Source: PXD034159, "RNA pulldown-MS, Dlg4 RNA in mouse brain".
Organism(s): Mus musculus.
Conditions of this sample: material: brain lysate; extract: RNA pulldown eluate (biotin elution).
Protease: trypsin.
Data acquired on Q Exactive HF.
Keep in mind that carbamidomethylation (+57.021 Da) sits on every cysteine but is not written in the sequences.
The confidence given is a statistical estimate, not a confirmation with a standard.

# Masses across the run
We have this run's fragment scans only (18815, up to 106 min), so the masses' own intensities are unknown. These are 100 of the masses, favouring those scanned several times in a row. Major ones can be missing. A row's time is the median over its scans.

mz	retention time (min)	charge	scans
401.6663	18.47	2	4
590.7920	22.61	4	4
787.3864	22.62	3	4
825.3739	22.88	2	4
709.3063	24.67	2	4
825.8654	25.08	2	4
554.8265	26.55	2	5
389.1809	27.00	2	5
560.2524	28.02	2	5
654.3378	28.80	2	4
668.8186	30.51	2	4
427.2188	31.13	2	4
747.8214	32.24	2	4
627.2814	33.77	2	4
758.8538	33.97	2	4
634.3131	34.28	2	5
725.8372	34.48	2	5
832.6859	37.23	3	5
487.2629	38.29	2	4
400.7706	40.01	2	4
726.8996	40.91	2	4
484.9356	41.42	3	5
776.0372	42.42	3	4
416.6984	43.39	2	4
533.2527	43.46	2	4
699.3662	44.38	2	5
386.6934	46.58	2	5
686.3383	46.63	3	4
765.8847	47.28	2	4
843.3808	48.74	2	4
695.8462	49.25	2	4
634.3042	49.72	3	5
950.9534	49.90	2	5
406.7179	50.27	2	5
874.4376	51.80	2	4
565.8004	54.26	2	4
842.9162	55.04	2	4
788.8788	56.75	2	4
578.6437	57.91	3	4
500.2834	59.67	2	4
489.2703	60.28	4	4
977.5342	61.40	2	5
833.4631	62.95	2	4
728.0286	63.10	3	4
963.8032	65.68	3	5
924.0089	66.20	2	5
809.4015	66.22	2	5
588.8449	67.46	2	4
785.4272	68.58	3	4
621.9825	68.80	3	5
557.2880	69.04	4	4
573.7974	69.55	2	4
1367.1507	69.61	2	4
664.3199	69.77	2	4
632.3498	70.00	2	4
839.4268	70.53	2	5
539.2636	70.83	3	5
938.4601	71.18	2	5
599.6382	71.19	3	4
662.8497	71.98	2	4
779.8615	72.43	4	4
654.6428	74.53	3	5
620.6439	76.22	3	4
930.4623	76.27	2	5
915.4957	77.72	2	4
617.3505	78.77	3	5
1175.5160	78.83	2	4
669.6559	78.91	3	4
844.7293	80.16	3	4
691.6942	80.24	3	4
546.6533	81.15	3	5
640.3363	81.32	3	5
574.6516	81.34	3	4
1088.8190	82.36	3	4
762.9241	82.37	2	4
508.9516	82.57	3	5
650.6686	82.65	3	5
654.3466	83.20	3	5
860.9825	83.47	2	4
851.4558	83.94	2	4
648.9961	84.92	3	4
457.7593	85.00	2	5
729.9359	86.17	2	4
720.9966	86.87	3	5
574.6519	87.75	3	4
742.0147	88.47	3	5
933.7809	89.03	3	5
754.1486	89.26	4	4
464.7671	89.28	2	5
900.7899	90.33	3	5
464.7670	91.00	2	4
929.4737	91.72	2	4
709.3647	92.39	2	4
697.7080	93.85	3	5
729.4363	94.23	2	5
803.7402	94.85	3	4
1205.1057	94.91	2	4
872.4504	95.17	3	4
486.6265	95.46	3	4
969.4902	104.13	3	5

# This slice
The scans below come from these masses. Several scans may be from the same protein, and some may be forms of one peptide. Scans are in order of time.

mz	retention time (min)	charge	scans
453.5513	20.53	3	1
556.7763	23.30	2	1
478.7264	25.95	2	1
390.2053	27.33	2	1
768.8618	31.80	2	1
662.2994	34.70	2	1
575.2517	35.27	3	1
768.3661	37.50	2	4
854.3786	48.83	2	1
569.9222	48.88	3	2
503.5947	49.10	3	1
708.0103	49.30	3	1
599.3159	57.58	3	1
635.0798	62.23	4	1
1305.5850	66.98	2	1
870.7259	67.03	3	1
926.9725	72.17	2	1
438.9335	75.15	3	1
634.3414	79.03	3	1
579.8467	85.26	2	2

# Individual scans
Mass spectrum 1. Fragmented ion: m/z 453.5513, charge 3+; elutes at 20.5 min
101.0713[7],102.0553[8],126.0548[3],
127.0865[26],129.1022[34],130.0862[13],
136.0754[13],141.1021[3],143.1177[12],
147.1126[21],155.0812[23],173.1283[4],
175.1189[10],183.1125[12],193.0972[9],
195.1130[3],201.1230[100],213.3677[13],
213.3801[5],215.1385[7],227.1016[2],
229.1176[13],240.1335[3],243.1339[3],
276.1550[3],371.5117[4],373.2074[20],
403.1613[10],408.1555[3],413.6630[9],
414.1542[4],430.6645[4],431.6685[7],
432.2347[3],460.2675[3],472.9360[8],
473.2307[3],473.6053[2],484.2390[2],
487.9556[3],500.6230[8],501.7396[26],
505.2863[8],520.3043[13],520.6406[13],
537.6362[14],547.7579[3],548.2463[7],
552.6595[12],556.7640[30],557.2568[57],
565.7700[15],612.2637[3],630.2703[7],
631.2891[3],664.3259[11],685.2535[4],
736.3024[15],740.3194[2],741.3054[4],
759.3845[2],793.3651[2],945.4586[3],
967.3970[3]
Fragment assignments: 201.1230 [a2+], 557.2568 [y10-NH3++], 129.1022 [y1-H2O+], 556.7640 [y10-H2O++], 501.7396 [y9++], 147.1126 [y1+], 373.2074 [y3+], 565.7700 [y10++], 130.0862 [y1-NH3+], 229.1176 [b2+], 102.0553 [immonium E], 101.0713 [immonium Q], 631.2891 [y5+], 473.2307 [y8++], 276.1550 [y2+], 945.4586 [y8+], 759.3845 [y6+], 484.2390 [y4-H2O+], 227.1016 [int. EP]
Interpretation: DLQGGEKEEPEK (prob. 99%)
From: Synaptotagmin-2 (Syt2, P46097)

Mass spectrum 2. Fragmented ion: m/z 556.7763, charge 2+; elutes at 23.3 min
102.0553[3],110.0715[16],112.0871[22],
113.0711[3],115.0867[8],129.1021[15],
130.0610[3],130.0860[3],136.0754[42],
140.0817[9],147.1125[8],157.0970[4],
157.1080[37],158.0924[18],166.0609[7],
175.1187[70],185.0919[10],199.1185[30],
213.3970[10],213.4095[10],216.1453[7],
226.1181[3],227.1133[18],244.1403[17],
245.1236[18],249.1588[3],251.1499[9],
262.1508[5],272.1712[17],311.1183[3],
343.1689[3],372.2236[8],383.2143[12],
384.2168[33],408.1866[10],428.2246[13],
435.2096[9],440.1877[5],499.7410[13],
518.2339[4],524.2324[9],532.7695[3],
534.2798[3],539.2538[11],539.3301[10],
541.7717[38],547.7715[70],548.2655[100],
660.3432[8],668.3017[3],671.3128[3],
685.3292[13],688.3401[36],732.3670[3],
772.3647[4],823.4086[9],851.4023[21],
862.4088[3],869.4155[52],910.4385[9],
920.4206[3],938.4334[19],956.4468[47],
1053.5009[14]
Fragment assignments: 548.2655 [parent-NH3++], 547.7715 [parent-H2O++], 175.1187 [y1+], 869.4155 [y7+], 956.4468 [y8+], 136.0754 [immonium Y], 157.1080 [y1-H2O+], 688.3401 [b6+], 112.0871 [immonium R-NH3], 851.4023 [b7+], 938.4334 [b8+], 227.1133 [b2-NH3+], 158.0924 [y1-NH3+], 245.1236 [y2-NH3+], 244.1403 [b2+], 685.3292 [y5+], 428.2246 [b4+], 408.1866 [y3-NH3+], 185.0919 [int. SP], 910.4385 [a8+], 435.2096 [y7++], 823.4086 [a7+], 660.3432 [a6+], 216.1453 [a2+], 262.1508 [y2+], 772.3647 [y6+], 157.0970 [int. SP-CO], 668.3017 [y5-NH3+], 920.4206 [b8-H2O+], 343.1689 [y5++], 671.3128 [b6-NH3+]
Interpretation: RSPSPYYSR (prob. 99%)
From: Transformer-2 protein homolog beta (Tra2b, P62996) (or a close relative)

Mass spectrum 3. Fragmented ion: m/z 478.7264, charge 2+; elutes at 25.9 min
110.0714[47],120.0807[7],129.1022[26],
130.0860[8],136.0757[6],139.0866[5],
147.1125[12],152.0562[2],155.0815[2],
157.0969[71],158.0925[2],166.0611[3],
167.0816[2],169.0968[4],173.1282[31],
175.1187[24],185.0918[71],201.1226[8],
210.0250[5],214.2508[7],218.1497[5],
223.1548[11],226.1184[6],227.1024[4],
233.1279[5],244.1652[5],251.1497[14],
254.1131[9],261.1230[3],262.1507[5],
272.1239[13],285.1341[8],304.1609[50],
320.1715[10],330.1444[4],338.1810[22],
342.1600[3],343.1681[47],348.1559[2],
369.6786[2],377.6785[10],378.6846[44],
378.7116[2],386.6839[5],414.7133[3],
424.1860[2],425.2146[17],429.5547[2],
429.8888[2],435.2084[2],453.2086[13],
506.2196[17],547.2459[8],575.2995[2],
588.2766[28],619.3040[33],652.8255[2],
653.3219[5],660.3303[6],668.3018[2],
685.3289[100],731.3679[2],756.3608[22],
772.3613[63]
Relative to scan 2, this peptide measures about 156.10 Da lighter. Recurring here: that scan's y1+, y2+, y5+, y5++, y6+ and y7++. Shifted by that mass: that scan's b4+ to 272.1239 (b3+ here).
Fragment assignments: 685.3289 [y5+], 185.0918 [b2+], 157.0969 [a2+], 772.3613 [y6+], 343.1681 [y5++], 588.2766 [y4+], 175.1187 [y1+], 425.2146 [y3+], 272.1239 [b3+], 377.6785 [y6-H2O++], 254.1131 [b3-H2O+], 136.0757 [immonium Y], 233.1279 [int. PY-CO], 262.1507 [y2+], 386.6839 [y6++], 330.1444 [int. SPY-H2O], 261.1230 [int. PY], 158.0925 [y1-NH3+], 167.0816 [b2-H2O+], 668.3018 [y5-NH3+], 424.1860 [int. PYY], 435.2084 [y7++], 348.1559 [int. SPY]
Interpretation: SPSPYYSR (prob. 99%)
From: Transformer-2 protein homolog beta (Tra2b, P62996) (or a close relative)

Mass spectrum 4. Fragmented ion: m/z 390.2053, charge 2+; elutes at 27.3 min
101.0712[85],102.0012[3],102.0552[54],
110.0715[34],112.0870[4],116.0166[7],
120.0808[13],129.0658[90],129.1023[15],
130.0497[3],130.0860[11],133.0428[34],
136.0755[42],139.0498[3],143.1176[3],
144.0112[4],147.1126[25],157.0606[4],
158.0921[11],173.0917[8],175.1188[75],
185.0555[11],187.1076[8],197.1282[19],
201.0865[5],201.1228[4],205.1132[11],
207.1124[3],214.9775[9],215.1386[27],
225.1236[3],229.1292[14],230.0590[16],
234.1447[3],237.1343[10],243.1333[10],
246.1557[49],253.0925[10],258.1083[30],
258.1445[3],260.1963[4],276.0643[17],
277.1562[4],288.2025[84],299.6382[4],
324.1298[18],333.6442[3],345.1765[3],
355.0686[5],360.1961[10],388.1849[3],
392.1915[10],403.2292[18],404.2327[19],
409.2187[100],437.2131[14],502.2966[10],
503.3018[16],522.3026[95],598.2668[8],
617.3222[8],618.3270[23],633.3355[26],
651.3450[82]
Fragment assignments: 409.2187 [y3+], 522.3026 [y4+], 129.0658 [b2+], 101.0712 [a2+], 651.3450 [y5+], 175.1188 [y1+], 102.0552 [immonium E], 246.1557 [y2+], 136.0755 [immonium Y], 258.1083 [b3+], 215.1386 [int. EL-CO], 633.3355 [y5-H2O+], 229.1292 [y2-NH3+], 158.0921 [y1-NH3+], 243.1333 [int. EL], 392.1915 [y3-NH3+], 173.0917 [int. AE-CO], 201.0865 [int. AE], 112.0870 [immonium R-NH3], 277.1562 [int. LY], 225.1236 [int. EL-H2O]
Interpretation: GAELYAR (prob. 99%)
From: Synaptopodin (Synpo, Q8CC35)

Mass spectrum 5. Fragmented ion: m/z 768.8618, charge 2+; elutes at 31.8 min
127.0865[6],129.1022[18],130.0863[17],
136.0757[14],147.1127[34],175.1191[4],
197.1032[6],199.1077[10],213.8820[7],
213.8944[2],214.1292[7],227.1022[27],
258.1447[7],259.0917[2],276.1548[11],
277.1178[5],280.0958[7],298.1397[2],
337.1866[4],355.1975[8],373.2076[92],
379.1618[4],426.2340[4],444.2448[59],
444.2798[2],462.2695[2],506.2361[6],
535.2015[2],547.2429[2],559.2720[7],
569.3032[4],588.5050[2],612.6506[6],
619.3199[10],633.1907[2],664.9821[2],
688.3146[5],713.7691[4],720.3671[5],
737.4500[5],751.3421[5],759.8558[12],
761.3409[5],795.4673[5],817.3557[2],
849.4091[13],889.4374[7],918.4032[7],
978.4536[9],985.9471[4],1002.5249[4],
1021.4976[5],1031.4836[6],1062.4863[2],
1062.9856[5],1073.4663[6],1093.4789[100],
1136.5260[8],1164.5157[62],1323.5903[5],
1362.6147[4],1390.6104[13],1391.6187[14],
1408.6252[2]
Fragment assignments: 1093.4789 [b9+], 373.2076 [y3+], 1164.5157 [b10+], 444.2448 [y4+], 147.1127 [y1+], 227.1022 [int. PE], 129.1022 [y1-H2O+], 130.0863 [y1-NH3+], 136.0757 [immonium Y], 1391.6187 [b12+ isotope], 1390.6104 [b12+], 849.4091 [b7+], 759.8558 [parent-H2O++], 276.1548 [y2+], 199.1077 [int. PE-CO], 619.3199 [b5+], 978.4536 [b8+], 1136.5260 [a10+], 355.1975 [y3-H2O+], 258.1447 [y2-H2O+], 559.2720 [y5+], 214.1292 [b2+], 918.4032 [y8+], 1031.4836 [y9+], 197.1032 [b2-NH3+], 506.2361 [b4+], 1323.5903 [y11+], 720.3671 [b6+], 688.3146 [y6+], 1362.6147 [a12+], 426.2340 [y4-H2O+], 547.2429 [b9++], 259.0917 [int. EE], 298.1397 [int. APE], 817.3557 [y7+]
Interpretation: GRYEITEEDAPEK (prob. 99%)
From: Phosphorylated adapter RNA export protein (Phax, Q9JJT9)

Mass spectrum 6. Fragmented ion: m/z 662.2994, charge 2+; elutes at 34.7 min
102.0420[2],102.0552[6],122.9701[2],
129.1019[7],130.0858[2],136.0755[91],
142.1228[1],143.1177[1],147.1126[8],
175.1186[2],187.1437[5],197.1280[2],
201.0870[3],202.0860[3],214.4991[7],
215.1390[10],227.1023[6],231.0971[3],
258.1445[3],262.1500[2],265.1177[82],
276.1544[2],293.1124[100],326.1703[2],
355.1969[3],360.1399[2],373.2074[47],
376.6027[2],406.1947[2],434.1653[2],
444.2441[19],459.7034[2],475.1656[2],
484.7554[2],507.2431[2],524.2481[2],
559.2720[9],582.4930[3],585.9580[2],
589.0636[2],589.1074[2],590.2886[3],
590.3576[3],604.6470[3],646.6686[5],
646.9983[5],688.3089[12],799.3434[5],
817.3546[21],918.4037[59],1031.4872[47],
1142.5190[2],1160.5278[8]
Against scan 5, this peptide measures about 213.12 Da lighter. Shared peaks include that scan's y2+, y3+, y4+, y5+, y6+, y7+, y8+ and y9+. Moved by the same mass: scan 5's b4+ to 293.1124 (b2+ here), b5+ to 406.1947 (b3+ here), b6+ to 507.2431 (b4+ here).
Fragment assignments: 293.1124 [b2+], 136.0755 [immonium Y], 265.1177 [a2+], 918.4037 [y8+], 1031.4872 [y9+], 373.2074 [y3+], 817.3546 [y7+], 444.2441 [y4+], 688.3089 [y6+], 215.1390 [int. IT], 559.2720 [y5+], 1160.5278 [y10+], 147.1126 [y1+], 129.1019 [y1-H2O+], 227.1023 [int. PE], 102.0552 [immonium E], 187.1437 [int. IT-CO], 799.3434 [y7-H2O+], 231.0971 [int. TE], 355.1969 [y3-H2O+], 258.1445 [y2-H2O+], 475.1656 [int. TEED], 197.1280 [int. IT-H2O], 406.1947 [b3+], 1142.5190 [y10-H2O+], 459.7034 [y8++], 360.1399 [int. TEE], 507.2431 [b4+], 276.1544 [y2+], 130.0858 [y1-NH3+]
Interpretation: YEITEEDAPEK (prob. 99%)
From: Phosphorylated adapter RNA export protein (Phax, Q9JJT9)

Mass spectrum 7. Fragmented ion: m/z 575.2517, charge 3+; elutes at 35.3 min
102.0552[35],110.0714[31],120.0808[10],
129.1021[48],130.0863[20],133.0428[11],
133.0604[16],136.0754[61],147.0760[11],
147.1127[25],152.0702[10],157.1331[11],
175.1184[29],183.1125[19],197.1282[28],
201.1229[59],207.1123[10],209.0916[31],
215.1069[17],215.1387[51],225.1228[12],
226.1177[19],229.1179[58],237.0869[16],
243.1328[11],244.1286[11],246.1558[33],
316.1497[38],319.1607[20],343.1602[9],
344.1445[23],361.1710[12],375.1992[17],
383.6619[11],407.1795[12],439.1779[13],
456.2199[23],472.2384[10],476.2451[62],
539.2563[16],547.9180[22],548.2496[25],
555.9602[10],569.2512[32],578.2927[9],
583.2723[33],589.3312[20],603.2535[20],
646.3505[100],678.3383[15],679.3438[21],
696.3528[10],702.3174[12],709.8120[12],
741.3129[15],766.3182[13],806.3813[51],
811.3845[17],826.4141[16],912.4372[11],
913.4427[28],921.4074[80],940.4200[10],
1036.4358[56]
Fragment assignments: 136.0754 [immonium Y], 215.1387 [a2+], 129.1021 [y1-H2O+], 102.0552 [a1+], 583.2723 [b5-H2O+], 569.2512 [parent-H2O+++], 110.0714 [immonium H], 147.1127 [y1+], 344.1445 [int. DLD], 456.2199 [y4+], 319.1607 [y3+], 130.0863 [y1-NH3+], 603.2535 [y5+], 811.3845 [b7-H2O+], 539.2563 [y5-CH4SO+], 741.3129 [y12++], 766.3182 [y6+], 439.1779 [y7-H2O++], 702.3174 [y6-CH4SO+], 225.1228 [b2-H2O+], 383.6619 [y6++], 243.1328 [b2+], 244.1286 [y2-H2O+], 472.2384 [int. LDKD], 696.3528 [b6-H2O+], 940.4200 [b8-H2O+]
Interpretation: ELDKDLDEYM[Oxidation]HGDK (prob. 90%)
From: Phosphorylated adapter RNA export protein (Phax, Q9JJT9)

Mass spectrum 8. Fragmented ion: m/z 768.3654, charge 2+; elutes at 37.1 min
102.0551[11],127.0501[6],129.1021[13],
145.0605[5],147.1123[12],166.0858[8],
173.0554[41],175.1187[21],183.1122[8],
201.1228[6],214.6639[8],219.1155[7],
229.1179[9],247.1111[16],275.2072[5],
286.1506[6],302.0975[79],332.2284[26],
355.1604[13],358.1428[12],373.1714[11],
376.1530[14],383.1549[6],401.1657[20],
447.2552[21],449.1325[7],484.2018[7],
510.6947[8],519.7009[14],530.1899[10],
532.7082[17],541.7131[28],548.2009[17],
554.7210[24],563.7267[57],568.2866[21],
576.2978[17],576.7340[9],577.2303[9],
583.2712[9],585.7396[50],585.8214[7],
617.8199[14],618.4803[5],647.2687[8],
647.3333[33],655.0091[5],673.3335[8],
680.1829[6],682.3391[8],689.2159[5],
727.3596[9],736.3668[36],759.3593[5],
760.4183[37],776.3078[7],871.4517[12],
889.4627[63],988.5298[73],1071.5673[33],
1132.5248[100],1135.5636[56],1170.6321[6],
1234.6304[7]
Fragment assignments: no ion series assigned
Interpretation: no reliable match

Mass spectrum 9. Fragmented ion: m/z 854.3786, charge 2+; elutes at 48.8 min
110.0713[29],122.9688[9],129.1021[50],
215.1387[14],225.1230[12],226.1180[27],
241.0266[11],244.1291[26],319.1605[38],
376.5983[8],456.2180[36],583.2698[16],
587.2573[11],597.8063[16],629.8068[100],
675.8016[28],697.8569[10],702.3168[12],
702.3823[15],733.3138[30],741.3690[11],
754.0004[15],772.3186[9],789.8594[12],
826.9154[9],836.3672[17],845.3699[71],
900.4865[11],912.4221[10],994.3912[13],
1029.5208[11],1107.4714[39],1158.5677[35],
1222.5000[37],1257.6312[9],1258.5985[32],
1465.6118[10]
Against scan 7, this peptide measures about 15.99 Da lighter. The peaks in common include scan 7's y3+ and y4+. Shifted by that mass, divided by the ion's charge: scan 7's y5+ to 587.2573, y12++ to 733.3138.
Fragment assignments: 845.3699 [parent-H2O++], 129.1021 [y1-H2O+], 1107.4714 [y9+], 319.1605 [y3+], 1222.5000 [y10+], 456.2180 [y4+], 733.3138 [y12++], 110.0713 [immonium H], 675.8016 [y11++], 244.1291 [y2-H2O+], 583.2698 [b5-H2O+], 215.1387 [a2+], 994.3912 [y8+], 789.8594 [y13++], 225.1230 [b2-H2O+], 587.2573 [y5+], 1465.6118 [y12+], 772.3186 [b13-H2O++]
Interpretation: ELDKDLDEYMHGDK (prob. 99%)
From: Phosphorylated adapter RNA export protein (Phax, Q9JJT9)

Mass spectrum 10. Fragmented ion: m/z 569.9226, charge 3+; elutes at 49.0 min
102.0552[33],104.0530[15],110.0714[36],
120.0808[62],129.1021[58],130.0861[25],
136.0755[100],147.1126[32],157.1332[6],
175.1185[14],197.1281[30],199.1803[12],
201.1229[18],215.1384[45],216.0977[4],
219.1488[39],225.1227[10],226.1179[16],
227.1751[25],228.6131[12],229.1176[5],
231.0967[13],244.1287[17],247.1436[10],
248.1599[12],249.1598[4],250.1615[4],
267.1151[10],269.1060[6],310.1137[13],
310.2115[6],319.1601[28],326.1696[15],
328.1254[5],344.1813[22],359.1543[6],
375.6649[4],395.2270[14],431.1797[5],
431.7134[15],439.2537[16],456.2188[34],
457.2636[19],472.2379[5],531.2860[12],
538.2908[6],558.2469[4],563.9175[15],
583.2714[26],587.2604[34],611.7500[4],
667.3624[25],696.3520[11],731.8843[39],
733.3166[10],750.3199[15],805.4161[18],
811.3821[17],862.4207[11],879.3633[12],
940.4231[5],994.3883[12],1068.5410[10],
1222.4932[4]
Same neutral mass as scan 9, in a different charge state and at about the same time. The peaks in common include that scan's y3+, y4+, y5+, y8+, y10+ and y12++.
Fragment assignments: 136.0755 [immonium Y], 129.1021 [y1-H2O+], 215.1384 [a2+], 110.0714 [immonium H], 587.2604 [y5+], 456.2188 [y4+], 102.0552 [a1+], 147.1126 [y1+], 319.1601 [y3+], 583.2714 [b5-H2O+], 130.0861 [y1-NH3+], 201.1229 [int. LD-CO], 811.3821 [b7-H2O+], 244.1287 [y2-H2O+], 104.0530 [immonium M], 750.3199 [y6+], 563.9175 [parent-H2O+++], 310.1137 [int. HGD], 994.3883 [y8+], 879.3633 [y7+], 228.6131 [y4++], 696.3520 [b6-H2O+], 225.1227 [b2-H2O+], 733.3166 [y12++], 359.1543 [int. DKD], 269.1060 [int. MH], 431.1797 [y7-H2O++], 229.1176 [int. LD], 940.4231 [b8-H2O+], 472.2379 [int. LDKD], 1222.4932 [y10+], 375.6649 [y6++], 611.7500 [y10++]
Interpretation: ELDKDLDEYMHGDK (prob. 99%)
From: Phosphorylated adapter RNA export protein (Phax, Q9JJT9)

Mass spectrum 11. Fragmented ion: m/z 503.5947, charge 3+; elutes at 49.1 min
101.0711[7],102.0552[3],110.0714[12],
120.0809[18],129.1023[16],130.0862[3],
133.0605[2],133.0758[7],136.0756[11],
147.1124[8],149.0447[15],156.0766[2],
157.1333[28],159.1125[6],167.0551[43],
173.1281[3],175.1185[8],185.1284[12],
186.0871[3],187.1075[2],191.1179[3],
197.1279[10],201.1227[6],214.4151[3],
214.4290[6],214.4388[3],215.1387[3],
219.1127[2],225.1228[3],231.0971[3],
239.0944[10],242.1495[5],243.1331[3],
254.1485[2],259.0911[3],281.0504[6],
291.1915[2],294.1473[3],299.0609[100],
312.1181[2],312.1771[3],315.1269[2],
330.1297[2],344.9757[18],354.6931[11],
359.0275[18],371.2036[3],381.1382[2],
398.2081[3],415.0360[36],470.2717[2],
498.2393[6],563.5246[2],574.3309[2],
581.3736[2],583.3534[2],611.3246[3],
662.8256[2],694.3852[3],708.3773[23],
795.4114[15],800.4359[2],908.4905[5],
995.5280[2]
Fragment assignments: 157.1333 [a2+], 708.3773 [y6+], 795.4114 [y7+], 185.1284 [b2+], 110.0714 [immonium H], 354.6931 [y6++], 175.1185 [y1+], 498.2393 [y4+], 908.4905 [y8+], 102.0552 [immonium E], 611.3246 [y5+], 312.1771 [y2+], 398.2081 [y7++], 995.5280 [y9+], 312.1181 [int. EEA-H2O], 330.1297 [int. EEA], 662.8256 [y12++]
Interpretation: ALEEASLSPLGEHR (prob. 99%)
From: Connector enhancer of kinase suppressor of ras 2 (Cnksr2, Q80YA9)

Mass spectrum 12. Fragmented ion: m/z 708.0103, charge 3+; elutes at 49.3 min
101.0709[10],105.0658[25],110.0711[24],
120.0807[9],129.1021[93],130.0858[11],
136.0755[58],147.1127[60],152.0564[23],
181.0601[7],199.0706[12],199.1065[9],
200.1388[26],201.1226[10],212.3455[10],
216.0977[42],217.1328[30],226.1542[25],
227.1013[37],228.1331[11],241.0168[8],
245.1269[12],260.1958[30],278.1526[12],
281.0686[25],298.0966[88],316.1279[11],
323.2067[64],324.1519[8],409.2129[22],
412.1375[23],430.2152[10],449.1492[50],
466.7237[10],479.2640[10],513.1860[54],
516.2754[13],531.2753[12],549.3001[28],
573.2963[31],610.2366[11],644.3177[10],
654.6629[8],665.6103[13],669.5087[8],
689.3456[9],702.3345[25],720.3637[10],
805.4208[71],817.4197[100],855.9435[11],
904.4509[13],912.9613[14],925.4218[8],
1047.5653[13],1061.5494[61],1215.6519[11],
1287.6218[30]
Fragment assignments: 817.4197 [y8+], 129.1021 [y1-H2O+], 298.0966 [b2+], 805.4208 [y15++], 323.2067 [int. PPK], 1061.5494 [y10+], 147.1127 [y1+], 513.1860 [b4+], 216.0977 [int. NT], 227.1013 [int. PE], 573.2963 [y6+], 1287.6218 [y12+], 217.1328 [int. PF-CO], 549.3001 [int. PPKPE], 702.3345 [parent-NH3+++], 226.1542 [int. PK], 110.0711 [immonium H], 412.1375 [b3+], 409.2129 [y8++], 912.9613 [y17++], 516.2754 [y5+], 904.4509 [y17-NH3++], 245.1269 [int. PF], 531.2753 [y10++], 855.9435 [y16++], 130.0858 [y1-NH3+], 610.2366 [b5+], 720.3637 [y7+], 466.7237 [b8++], 644.3177 [y12++], 101.0709 [immonium Q], 120.0807 [immonium F], 199.1065 [int. TP], 654.6629 [y18+++], 324.1519 [int. PEP]
Interpretation: CHNTPPKPEPFPFGPSGQK (prob. 99%)
From: Phosphorylated adapter RNA export protein (Phax, Q9JJT9)

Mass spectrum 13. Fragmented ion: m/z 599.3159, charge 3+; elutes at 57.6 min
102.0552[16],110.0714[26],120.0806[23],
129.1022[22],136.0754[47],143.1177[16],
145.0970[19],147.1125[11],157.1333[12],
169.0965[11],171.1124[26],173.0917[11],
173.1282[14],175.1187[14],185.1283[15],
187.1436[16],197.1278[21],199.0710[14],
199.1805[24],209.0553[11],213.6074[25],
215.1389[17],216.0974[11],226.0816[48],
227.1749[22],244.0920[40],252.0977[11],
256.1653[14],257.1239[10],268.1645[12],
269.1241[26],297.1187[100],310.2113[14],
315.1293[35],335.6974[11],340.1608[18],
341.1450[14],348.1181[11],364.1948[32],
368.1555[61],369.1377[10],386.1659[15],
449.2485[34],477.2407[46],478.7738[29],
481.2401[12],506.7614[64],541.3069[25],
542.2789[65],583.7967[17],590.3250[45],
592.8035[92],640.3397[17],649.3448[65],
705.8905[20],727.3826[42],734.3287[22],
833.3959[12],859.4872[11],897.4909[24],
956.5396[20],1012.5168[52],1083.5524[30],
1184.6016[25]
Fragment assignments: 297.1187 [b3-H2O+], 592.8035 [y11++], 649.3448 [y12++], 542.2789 [y10++], 506.7614 [y9++], 368.1555 [b4-H2O+], 1012.5168 [y9+], 226.0816 [b2-H2O+], 477.2407 [y4+], 590.3250 [y5+], 727.3826 [y6+], 244.0920 [b2+], 315.1293 [b3+], 449.2485 [y8++], 364.1948 [y6++], 1083.5524 [y10+], 171.1124 [int. GL], 110.0714 [immonium H], 1184.6016 [y11+], 897.4909 [y8+], 199.1805 [int. LL-CO], 227.1749 [int. LL], 197.1278 [int. LT-H2O], 705.8905 [y13++], 145.0970 [int. TA-CO], 583.7967 [y11-H2O++], 215.1389 [int. LT], 640.3397 [y12-H2O++], 102.0552 [a1+], 187.1436 [int. LT-CO], 143.1177 [int. GL-CO], 386.1659 [b4+], 185.1283 [int. AL], 256.1653 [int. AAL], 175.1187 [y1+], 481.2401 [b5-H2O+], 157.1333 [int. AL-CO], 173.0917 [int. TA], 216.0974 [a2+], 369.1377 [b4-NH3+], 257.1239 [int. NAA]
Interpretation: ENAALLTAN[Deamidated]GLHLSQSR (prob. 99%)
From: Synaptopodin (Synpo, Q8CC35)

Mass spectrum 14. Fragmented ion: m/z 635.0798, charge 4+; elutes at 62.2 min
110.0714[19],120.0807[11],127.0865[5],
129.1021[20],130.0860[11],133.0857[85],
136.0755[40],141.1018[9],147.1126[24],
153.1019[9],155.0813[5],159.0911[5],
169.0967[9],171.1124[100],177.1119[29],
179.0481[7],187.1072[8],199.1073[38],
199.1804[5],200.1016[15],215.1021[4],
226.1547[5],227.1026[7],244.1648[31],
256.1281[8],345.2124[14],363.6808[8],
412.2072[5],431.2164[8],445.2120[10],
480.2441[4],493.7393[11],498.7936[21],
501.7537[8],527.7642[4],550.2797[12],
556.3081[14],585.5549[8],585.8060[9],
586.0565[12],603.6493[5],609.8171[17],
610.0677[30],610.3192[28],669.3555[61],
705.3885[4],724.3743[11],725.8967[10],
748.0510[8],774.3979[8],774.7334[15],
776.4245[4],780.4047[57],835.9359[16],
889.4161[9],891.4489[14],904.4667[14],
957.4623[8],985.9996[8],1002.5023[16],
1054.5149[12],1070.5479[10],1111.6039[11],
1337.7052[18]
Fragment assignments: 171.1124 [a2+], 669.3555 [y12++], 780.4047 [y21+++], 136.0755 [immonium Y], 199.1073 [b2+], 610.0677 [y22++++ isotope], 610.3192 [y22++++ 2nd isotope], 147.1126 [y1+], 498.7936 [y9++], 129.1021 [y1-H2O+], 110.0714 [immonium H], 1337.7052 [y12+], 609.8171 [y22++++], 835.9359 [y15++], 556.3081 [y10++], 904.4667 [y16++], 345.2124 [y3+], 586.0565 [y21++++ 2nd isotope], 1111.6039 [y10+], 130.0860 [y1-NH3+], 724.3743 [y19+++], 725.8967 [y13++], 141.1018 [int. PA-CO], 169.0967 [int. PA], 585.8060 [y21++++ isotope], 748.0510 [y20+++], 985.9996 [y17++], 585.5549 [y21++++], 256.1281 [int. PAS], 227.1026 [int. PE]
Interpretation: TPPASLYHGYLPEN[Deamidated]GVLRPEPTK (prob. 95%)
From: Synaptopodin (Synpo, Q8CC35)

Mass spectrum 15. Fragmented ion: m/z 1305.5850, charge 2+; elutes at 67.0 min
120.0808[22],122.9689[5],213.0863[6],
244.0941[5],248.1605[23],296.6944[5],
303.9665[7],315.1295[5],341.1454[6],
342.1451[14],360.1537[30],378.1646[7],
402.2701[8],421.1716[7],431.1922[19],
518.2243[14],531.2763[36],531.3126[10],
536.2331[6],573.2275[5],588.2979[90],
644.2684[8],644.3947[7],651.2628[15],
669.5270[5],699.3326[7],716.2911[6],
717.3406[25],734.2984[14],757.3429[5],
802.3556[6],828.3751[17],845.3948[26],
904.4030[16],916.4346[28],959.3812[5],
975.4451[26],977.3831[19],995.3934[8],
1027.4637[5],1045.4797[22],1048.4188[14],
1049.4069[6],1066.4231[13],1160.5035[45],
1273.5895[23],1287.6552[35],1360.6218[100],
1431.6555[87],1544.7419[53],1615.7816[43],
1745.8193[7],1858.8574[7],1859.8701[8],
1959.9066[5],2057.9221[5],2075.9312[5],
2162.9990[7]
Fragment assignments: 1360.6218 [y13+], 588.2979 [y6+], 1431.6555 [y14+], 1544.7419 [y15+], 1160.5035 [y11+], 1615.7816 [y16+], 531.2763 [y5+], 360.1537 [b3-H2O+], 916.4346 [y9+], 845.3948 [y8+], 717.3406 [y7+], 1273.5895 [y12+], 248.1605 [y2+], 1045.4797 [y10+], 120.0808 [immonium F], 977.3831 [b9-H2O+], 431.1922 [b4-H2O+], 828.3751 [y8-NH3+], 651.2628 [b6+], 1048.4188 [b10-H2O+], 734.2984 [b7-H2O+], 518.2243 [b5-H2O+], 1066.4231 [b10+], 1859.8701 [y18+ isotope], 995.3934 [b9+], 421.1716 [int. FASD], 378.1646 [b3+], 699.3326 [y7-H2O+], 1858.8574 [y18+], 1049.4069 [b10-NH3+], 213.0863 [b2-H2O+], 536.2331 [b5+], 341.1454 [int. EGPG], 2057.9221 [y20-NH3+], 244.0941 [int. NE], 1959.9066 [y19+], 315.1295 [int. NEA], 1027.4637 [y10-H2O+]
Interpretation: ETFASDTNEALASLDEAQEGPGETK (prob. 99%)
From: Phosphorylated adapter RNA export protein (Phax, Q9JJT9)

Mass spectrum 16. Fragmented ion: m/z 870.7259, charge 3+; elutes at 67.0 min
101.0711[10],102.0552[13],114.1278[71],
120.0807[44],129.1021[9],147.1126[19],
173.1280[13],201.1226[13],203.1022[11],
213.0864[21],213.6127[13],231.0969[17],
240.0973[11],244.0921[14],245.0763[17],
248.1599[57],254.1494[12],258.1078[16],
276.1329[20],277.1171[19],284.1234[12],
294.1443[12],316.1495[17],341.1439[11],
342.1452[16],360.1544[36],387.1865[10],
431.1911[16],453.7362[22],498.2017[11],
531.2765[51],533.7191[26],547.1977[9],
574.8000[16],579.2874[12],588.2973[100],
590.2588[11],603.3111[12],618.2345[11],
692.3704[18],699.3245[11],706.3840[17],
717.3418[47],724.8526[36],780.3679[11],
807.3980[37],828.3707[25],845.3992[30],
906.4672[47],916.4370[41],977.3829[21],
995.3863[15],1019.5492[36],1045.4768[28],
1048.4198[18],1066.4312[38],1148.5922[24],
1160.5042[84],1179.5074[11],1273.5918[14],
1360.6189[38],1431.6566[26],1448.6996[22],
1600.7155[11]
The same neutral mass as scan 15, in a different charge state and at about the same time. Shared peaks include scan 15's y7+, y8+, y9+, y10+, y11+, y12+, y13+ and y14+.
Fragment assignments: 588.2973 [y6+], 1160.5042 [y11+], 248.1599 [y2+], 531.2765 [y5+], 717.3418 [y7+], 120.0807 [immonium F], 916.4370 [y9+], 1360.6189 [y13+], 1066.4312 [b10+], 360.1544 [b3-H2O+], 845.3992 [y8+], 1045.4768 [y10+], 1431.6566 [y14+], 828.3707 [y8-NH3+], 977.3829 [b9-H2O+], 213.0864 [b2-H2O+], 147.1126 [y1+], 1048.4198 [b10-H2O+], 231.0969 [b2+], 245.0763 [int. DE], 316.1495 [int. SLD], 431.1911 [b4-H2O+], 258.1078 [int. QE], 995.3863 [b9+], 244.0921 [int. NE], 1273.5918 [y12+], 201.1226 [int. SL], 173.1280 [int. SL-CO], 102.0552 [a1+], 284.1234 [int. EGP], 699.3245 [y7-H2O+], 341.1439 [int. EGPG], 240.0973 [int. QE-H2O], 203.1022 [a2+], 1179.5074 [b11+], 387.1865 [int. ASLD], 101.0711 [immonium Q], 129.1021 [y1-H2O+]
Interpretation: ETFASDTNEALASLDEAQEGPGETK (prob. 99%)
From: Phosphorylated adapter RNA export protein (Phax, Q9JJT9)

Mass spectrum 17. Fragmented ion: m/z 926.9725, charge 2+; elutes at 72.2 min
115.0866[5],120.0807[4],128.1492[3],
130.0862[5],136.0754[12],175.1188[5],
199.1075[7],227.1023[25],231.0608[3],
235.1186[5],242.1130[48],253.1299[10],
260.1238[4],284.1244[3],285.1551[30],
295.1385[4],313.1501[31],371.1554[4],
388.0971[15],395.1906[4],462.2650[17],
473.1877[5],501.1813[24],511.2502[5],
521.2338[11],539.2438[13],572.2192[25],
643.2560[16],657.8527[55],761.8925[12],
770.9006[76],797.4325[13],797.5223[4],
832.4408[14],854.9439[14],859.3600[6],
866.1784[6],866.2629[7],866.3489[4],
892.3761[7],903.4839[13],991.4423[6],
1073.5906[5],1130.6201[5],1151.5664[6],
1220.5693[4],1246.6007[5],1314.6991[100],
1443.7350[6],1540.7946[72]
Fragment assignments: 1314.6991 [y14+], 770.9006 [y16++], 1540.7946 [y16+], 657.8527 [y14++], 242.1130 [b3+], 313.1501 [b4+], 285.1551 [a4+], 227.1023 [int. PE], 462.2650 [y4+], 854.9439 [y18++], 539.2438 [b6+], 903.4839 [y9+], 761.8925 [y16-H2O++], 521.2338 [b6-H2O+], 199.1075 [int. PE-CO], 1443.7350 [y15+], 511.2502 [a6+], 1073.5906 [y11+], 1130.6201 [y12+], 175.1188 [y1+], 395.1906 [int. PAPE], 295.1385 [b4-H2O+], 371.1554 [int. EPSG]
Interpretation: SGPAPEPSGGLAAALDSSLR (prob. 99%)
From: Tetratricopeptide repeat protein 9B (Ttc9b, Q9D6E4)

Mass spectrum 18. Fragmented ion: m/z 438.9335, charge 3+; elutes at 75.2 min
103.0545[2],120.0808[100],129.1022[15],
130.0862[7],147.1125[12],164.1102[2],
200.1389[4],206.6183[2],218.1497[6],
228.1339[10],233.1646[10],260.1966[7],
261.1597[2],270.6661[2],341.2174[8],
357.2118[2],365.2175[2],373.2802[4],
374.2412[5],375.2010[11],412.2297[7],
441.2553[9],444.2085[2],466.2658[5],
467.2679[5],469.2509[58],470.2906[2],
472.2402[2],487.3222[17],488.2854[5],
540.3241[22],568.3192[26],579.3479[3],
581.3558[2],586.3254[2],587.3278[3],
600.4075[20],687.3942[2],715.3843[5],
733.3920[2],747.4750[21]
Fragment assignments: 120.0808 [immonium F], 469.2509 [b5+], 568.3192 [b6+], 540.3241 [a6+], 747.4750 [y6+], 600.4075 [y5+], 487.3222 [y4+], 129.1022 [y1-H2O+], 147.1125 [y1+], 375.2010 [int. FLN], 228.1339 [int. LN], 233.1646 [int. FL-CO], 441.2553 [a5+], 341.2174 [int. LNL], 412.2297 [b4+], 130.0862 [y1-NH3+], 260.1966 [y2+], 488.2854 [int. FLNL], 715.3843 [b7+], 374.2412 [y6++], 373.2802 [y3+], 200.1389 [int. LN-CO], 687.3942 [a7+], 261.1597 [int. FL], 206.6183 [b4++]
Interpretation: RTPGGVFLNLLK (prob. 99%)
From: Phosphorylated adapter RNA export protein (Phax, Q9JJT9)
Likely also present: KVEDLFLTFAK, charge 3, m/z 437.58; its peaks: 218.1497 [y2+], 357.2118 [b3+], 365.2175 [y3+], 466.2658 [y4+], 472.2402 [b4+], 579.3479 [y5+]

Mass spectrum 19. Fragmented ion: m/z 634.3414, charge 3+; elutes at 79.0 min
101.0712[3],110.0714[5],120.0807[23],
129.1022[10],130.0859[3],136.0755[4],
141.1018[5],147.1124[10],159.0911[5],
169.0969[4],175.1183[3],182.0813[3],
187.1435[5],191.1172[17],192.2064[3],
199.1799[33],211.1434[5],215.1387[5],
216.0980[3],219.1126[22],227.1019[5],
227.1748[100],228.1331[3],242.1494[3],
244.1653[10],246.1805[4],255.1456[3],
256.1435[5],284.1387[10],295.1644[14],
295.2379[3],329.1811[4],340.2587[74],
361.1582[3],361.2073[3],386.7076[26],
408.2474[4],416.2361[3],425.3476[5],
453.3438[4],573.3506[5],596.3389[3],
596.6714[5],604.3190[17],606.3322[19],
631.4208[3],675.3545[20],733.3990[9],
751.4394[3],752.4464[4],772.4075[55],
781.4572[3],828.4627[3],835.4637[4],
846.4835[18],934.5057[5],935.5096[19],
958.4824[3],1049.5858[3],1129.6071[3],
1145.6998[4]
Fragment assignments: 772.4075 [y7+], 386.7076 [y7++], 120.0807 [immonium F], 675.3545 [y6+], 846.4835 [b8+], 604.3190 [y5+], 733.3990 [b7+], 159.0911 [immonium W], 110.0714 [immonium H], 828.4627 [b8-H2O+], 175.1183 [y1+], 228.1331 [b2+], 958.4824 [y8+], 1129.6071 [b10+], 255.1456 [y2-NH3+], 101.0712 [immonium Q]
Interpretation: LNPHTGLLPWPAGFQPR (prob. 99%)
From: Lethal(2) giant larvae protein homolog 1 (Llgl1, Q80Y17)

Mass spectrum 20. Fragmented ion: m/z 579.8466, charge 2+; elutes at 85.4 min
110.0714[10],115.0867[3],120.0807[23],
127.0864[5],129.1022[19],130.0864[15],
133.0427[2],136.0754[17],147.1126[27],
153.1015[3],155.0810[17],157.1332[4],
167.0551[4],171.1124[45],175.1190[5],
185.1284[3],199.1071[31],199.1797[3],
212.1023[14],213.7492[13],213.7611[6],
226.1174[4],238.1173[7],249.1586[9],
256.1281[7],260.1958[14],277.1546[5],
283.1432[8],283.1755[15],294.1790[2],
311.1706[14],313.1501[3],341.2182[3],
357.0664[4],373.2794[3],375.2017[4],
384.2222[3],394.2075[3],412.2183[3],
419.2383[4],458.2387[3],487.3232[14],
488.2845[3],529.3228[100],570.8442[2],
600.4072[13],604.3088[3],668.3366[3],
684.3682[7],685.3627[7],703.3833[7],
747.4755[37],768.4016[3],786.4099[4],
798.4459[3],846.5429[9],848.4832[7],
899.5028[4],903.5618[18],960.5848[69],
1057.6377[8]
Against scan 18, the neutral mass is about 156.10 Da lighter. Shared peaks include scan 18's y1+, y2+, y3+, y4+, y5+ and y6+. Moved by the same mass: scan 18's b4+ to 256.1281 (b3+ here), b5+ to 313.1501 (b4+ here), b6+ to 412.2183 (b5+ here).
Fragment assignments: 529.3228 [y10++], 960.5848 [y9+], 171.1124 [a2+], 747.4755 [y6+], 199.1071 [b2+], 147.1126 [y1+], 120.0807 [immonium F], 129.1022 [y1-H2O+], 903.5618 [y8+], 155.0810 [int. PG], 130.0864 [y1-NH3+], 260.1958 [y2+], 311.1706 [int. PGGV], 487.3232 [y4+], 212.1023 [int. PGG], 600.4072 [y5+], 846.5429 [y7+], 1057.6377 [y10+], 256.1281 [b3+], 238.1173 [b3-H2O+], 127.0864 [int. PG-CO], 375.2017 [int. FLN], 786.4099 [b8+], 899.5028 [b9+], 341.2182 [int. LNL], 412.2183 [b5+], 373.2794 [y3+], 488.2845 [int. FLNL], 313.1501 [b4+], 394.2075 [b5-H2O+], 384.2222 [a5+], 458.2387 [int. PGGVF], 768.4016 [b8-H2O+], 570.8442 [parent-H2O++]
Interpretation: TPGGVFLNLLK (prob. 99%)
From: Phosphorylated adapter RNA export protein (Phax, Q9JJT9)

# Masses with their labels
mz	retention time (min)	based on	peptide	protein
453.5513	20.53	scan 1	DLQGGEKEEPEK	Syt2
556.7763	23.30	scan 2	RSPSPYYSR	Tra2b (or a close relative)
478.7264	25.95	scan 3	SPSPYYSR	Tra2b (or a close relative)
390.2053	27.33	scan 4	GAELYAR	Synpo
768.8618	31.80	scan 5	GRYEITEEDAPEK	Phax
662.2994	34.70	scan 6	YEITEEDAPEK	Phax
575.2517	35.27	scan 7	ELDKDLDEYM[Oxidation]HGDK	Phax
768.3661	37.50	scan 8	no label	-
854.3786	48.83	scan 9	ELDKDLDEYMHGDK	Phax
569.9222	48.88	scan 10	ELDKDLDEYMHGDK	Phax
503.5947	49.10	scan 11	ALEEASLSPLGEHR	Cnksr2
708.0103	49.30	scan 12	CHNTPPKPEPFPFGPSGQK	Phax
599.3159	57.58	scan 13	ENAALLTAN[Deamidated]GLHLSQSR	Synpo
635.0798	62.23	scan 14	TPPASLYHGYLPEN[Deamidated]GVLRPEPTK	Synpo
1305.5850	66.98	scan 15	ETFASDTNEALASLDEAQEGPGETK	Phax
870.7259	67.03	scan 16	ETFASDTNEALASLDEAQEGPGETK	Phax
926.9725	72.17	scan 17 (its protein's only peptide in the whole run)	SGPAPEPSGGLAAALDSSLR	Ttc9b (rests on one peptide)
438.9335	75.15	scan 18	RTPGGVFLNLLK	Phax
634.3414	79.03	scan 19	LNPHTGLLPWPAGFQPR	Llgl1
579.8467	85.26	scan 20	TPGGVFLNLLK	Phax

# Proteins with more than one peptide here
- Scans 2 and 3: 2 peptides of Transformer-2 protein homolog beta (Tra2b, P62996). These scans cover residues 263-271 of its 288 residues. Each could also come from a close relative.
- Scans 4, 13 and 14: 3 peptides of Synaptopodin (Synpo, Q8CC35). These scans cover residues 271-287, 711-717 and 769-791 of its 929 residues.
- Scans 5, 6, 7, 9, 10, 12, 15, 16, 18 and 20: 7 peptides of Phosphorylated adapter RNA export protein (Phax, Q9JJT9). These scans cover residues 77-95, 161-174, 208-220, 274-285 and 343-367 of its 385 residues.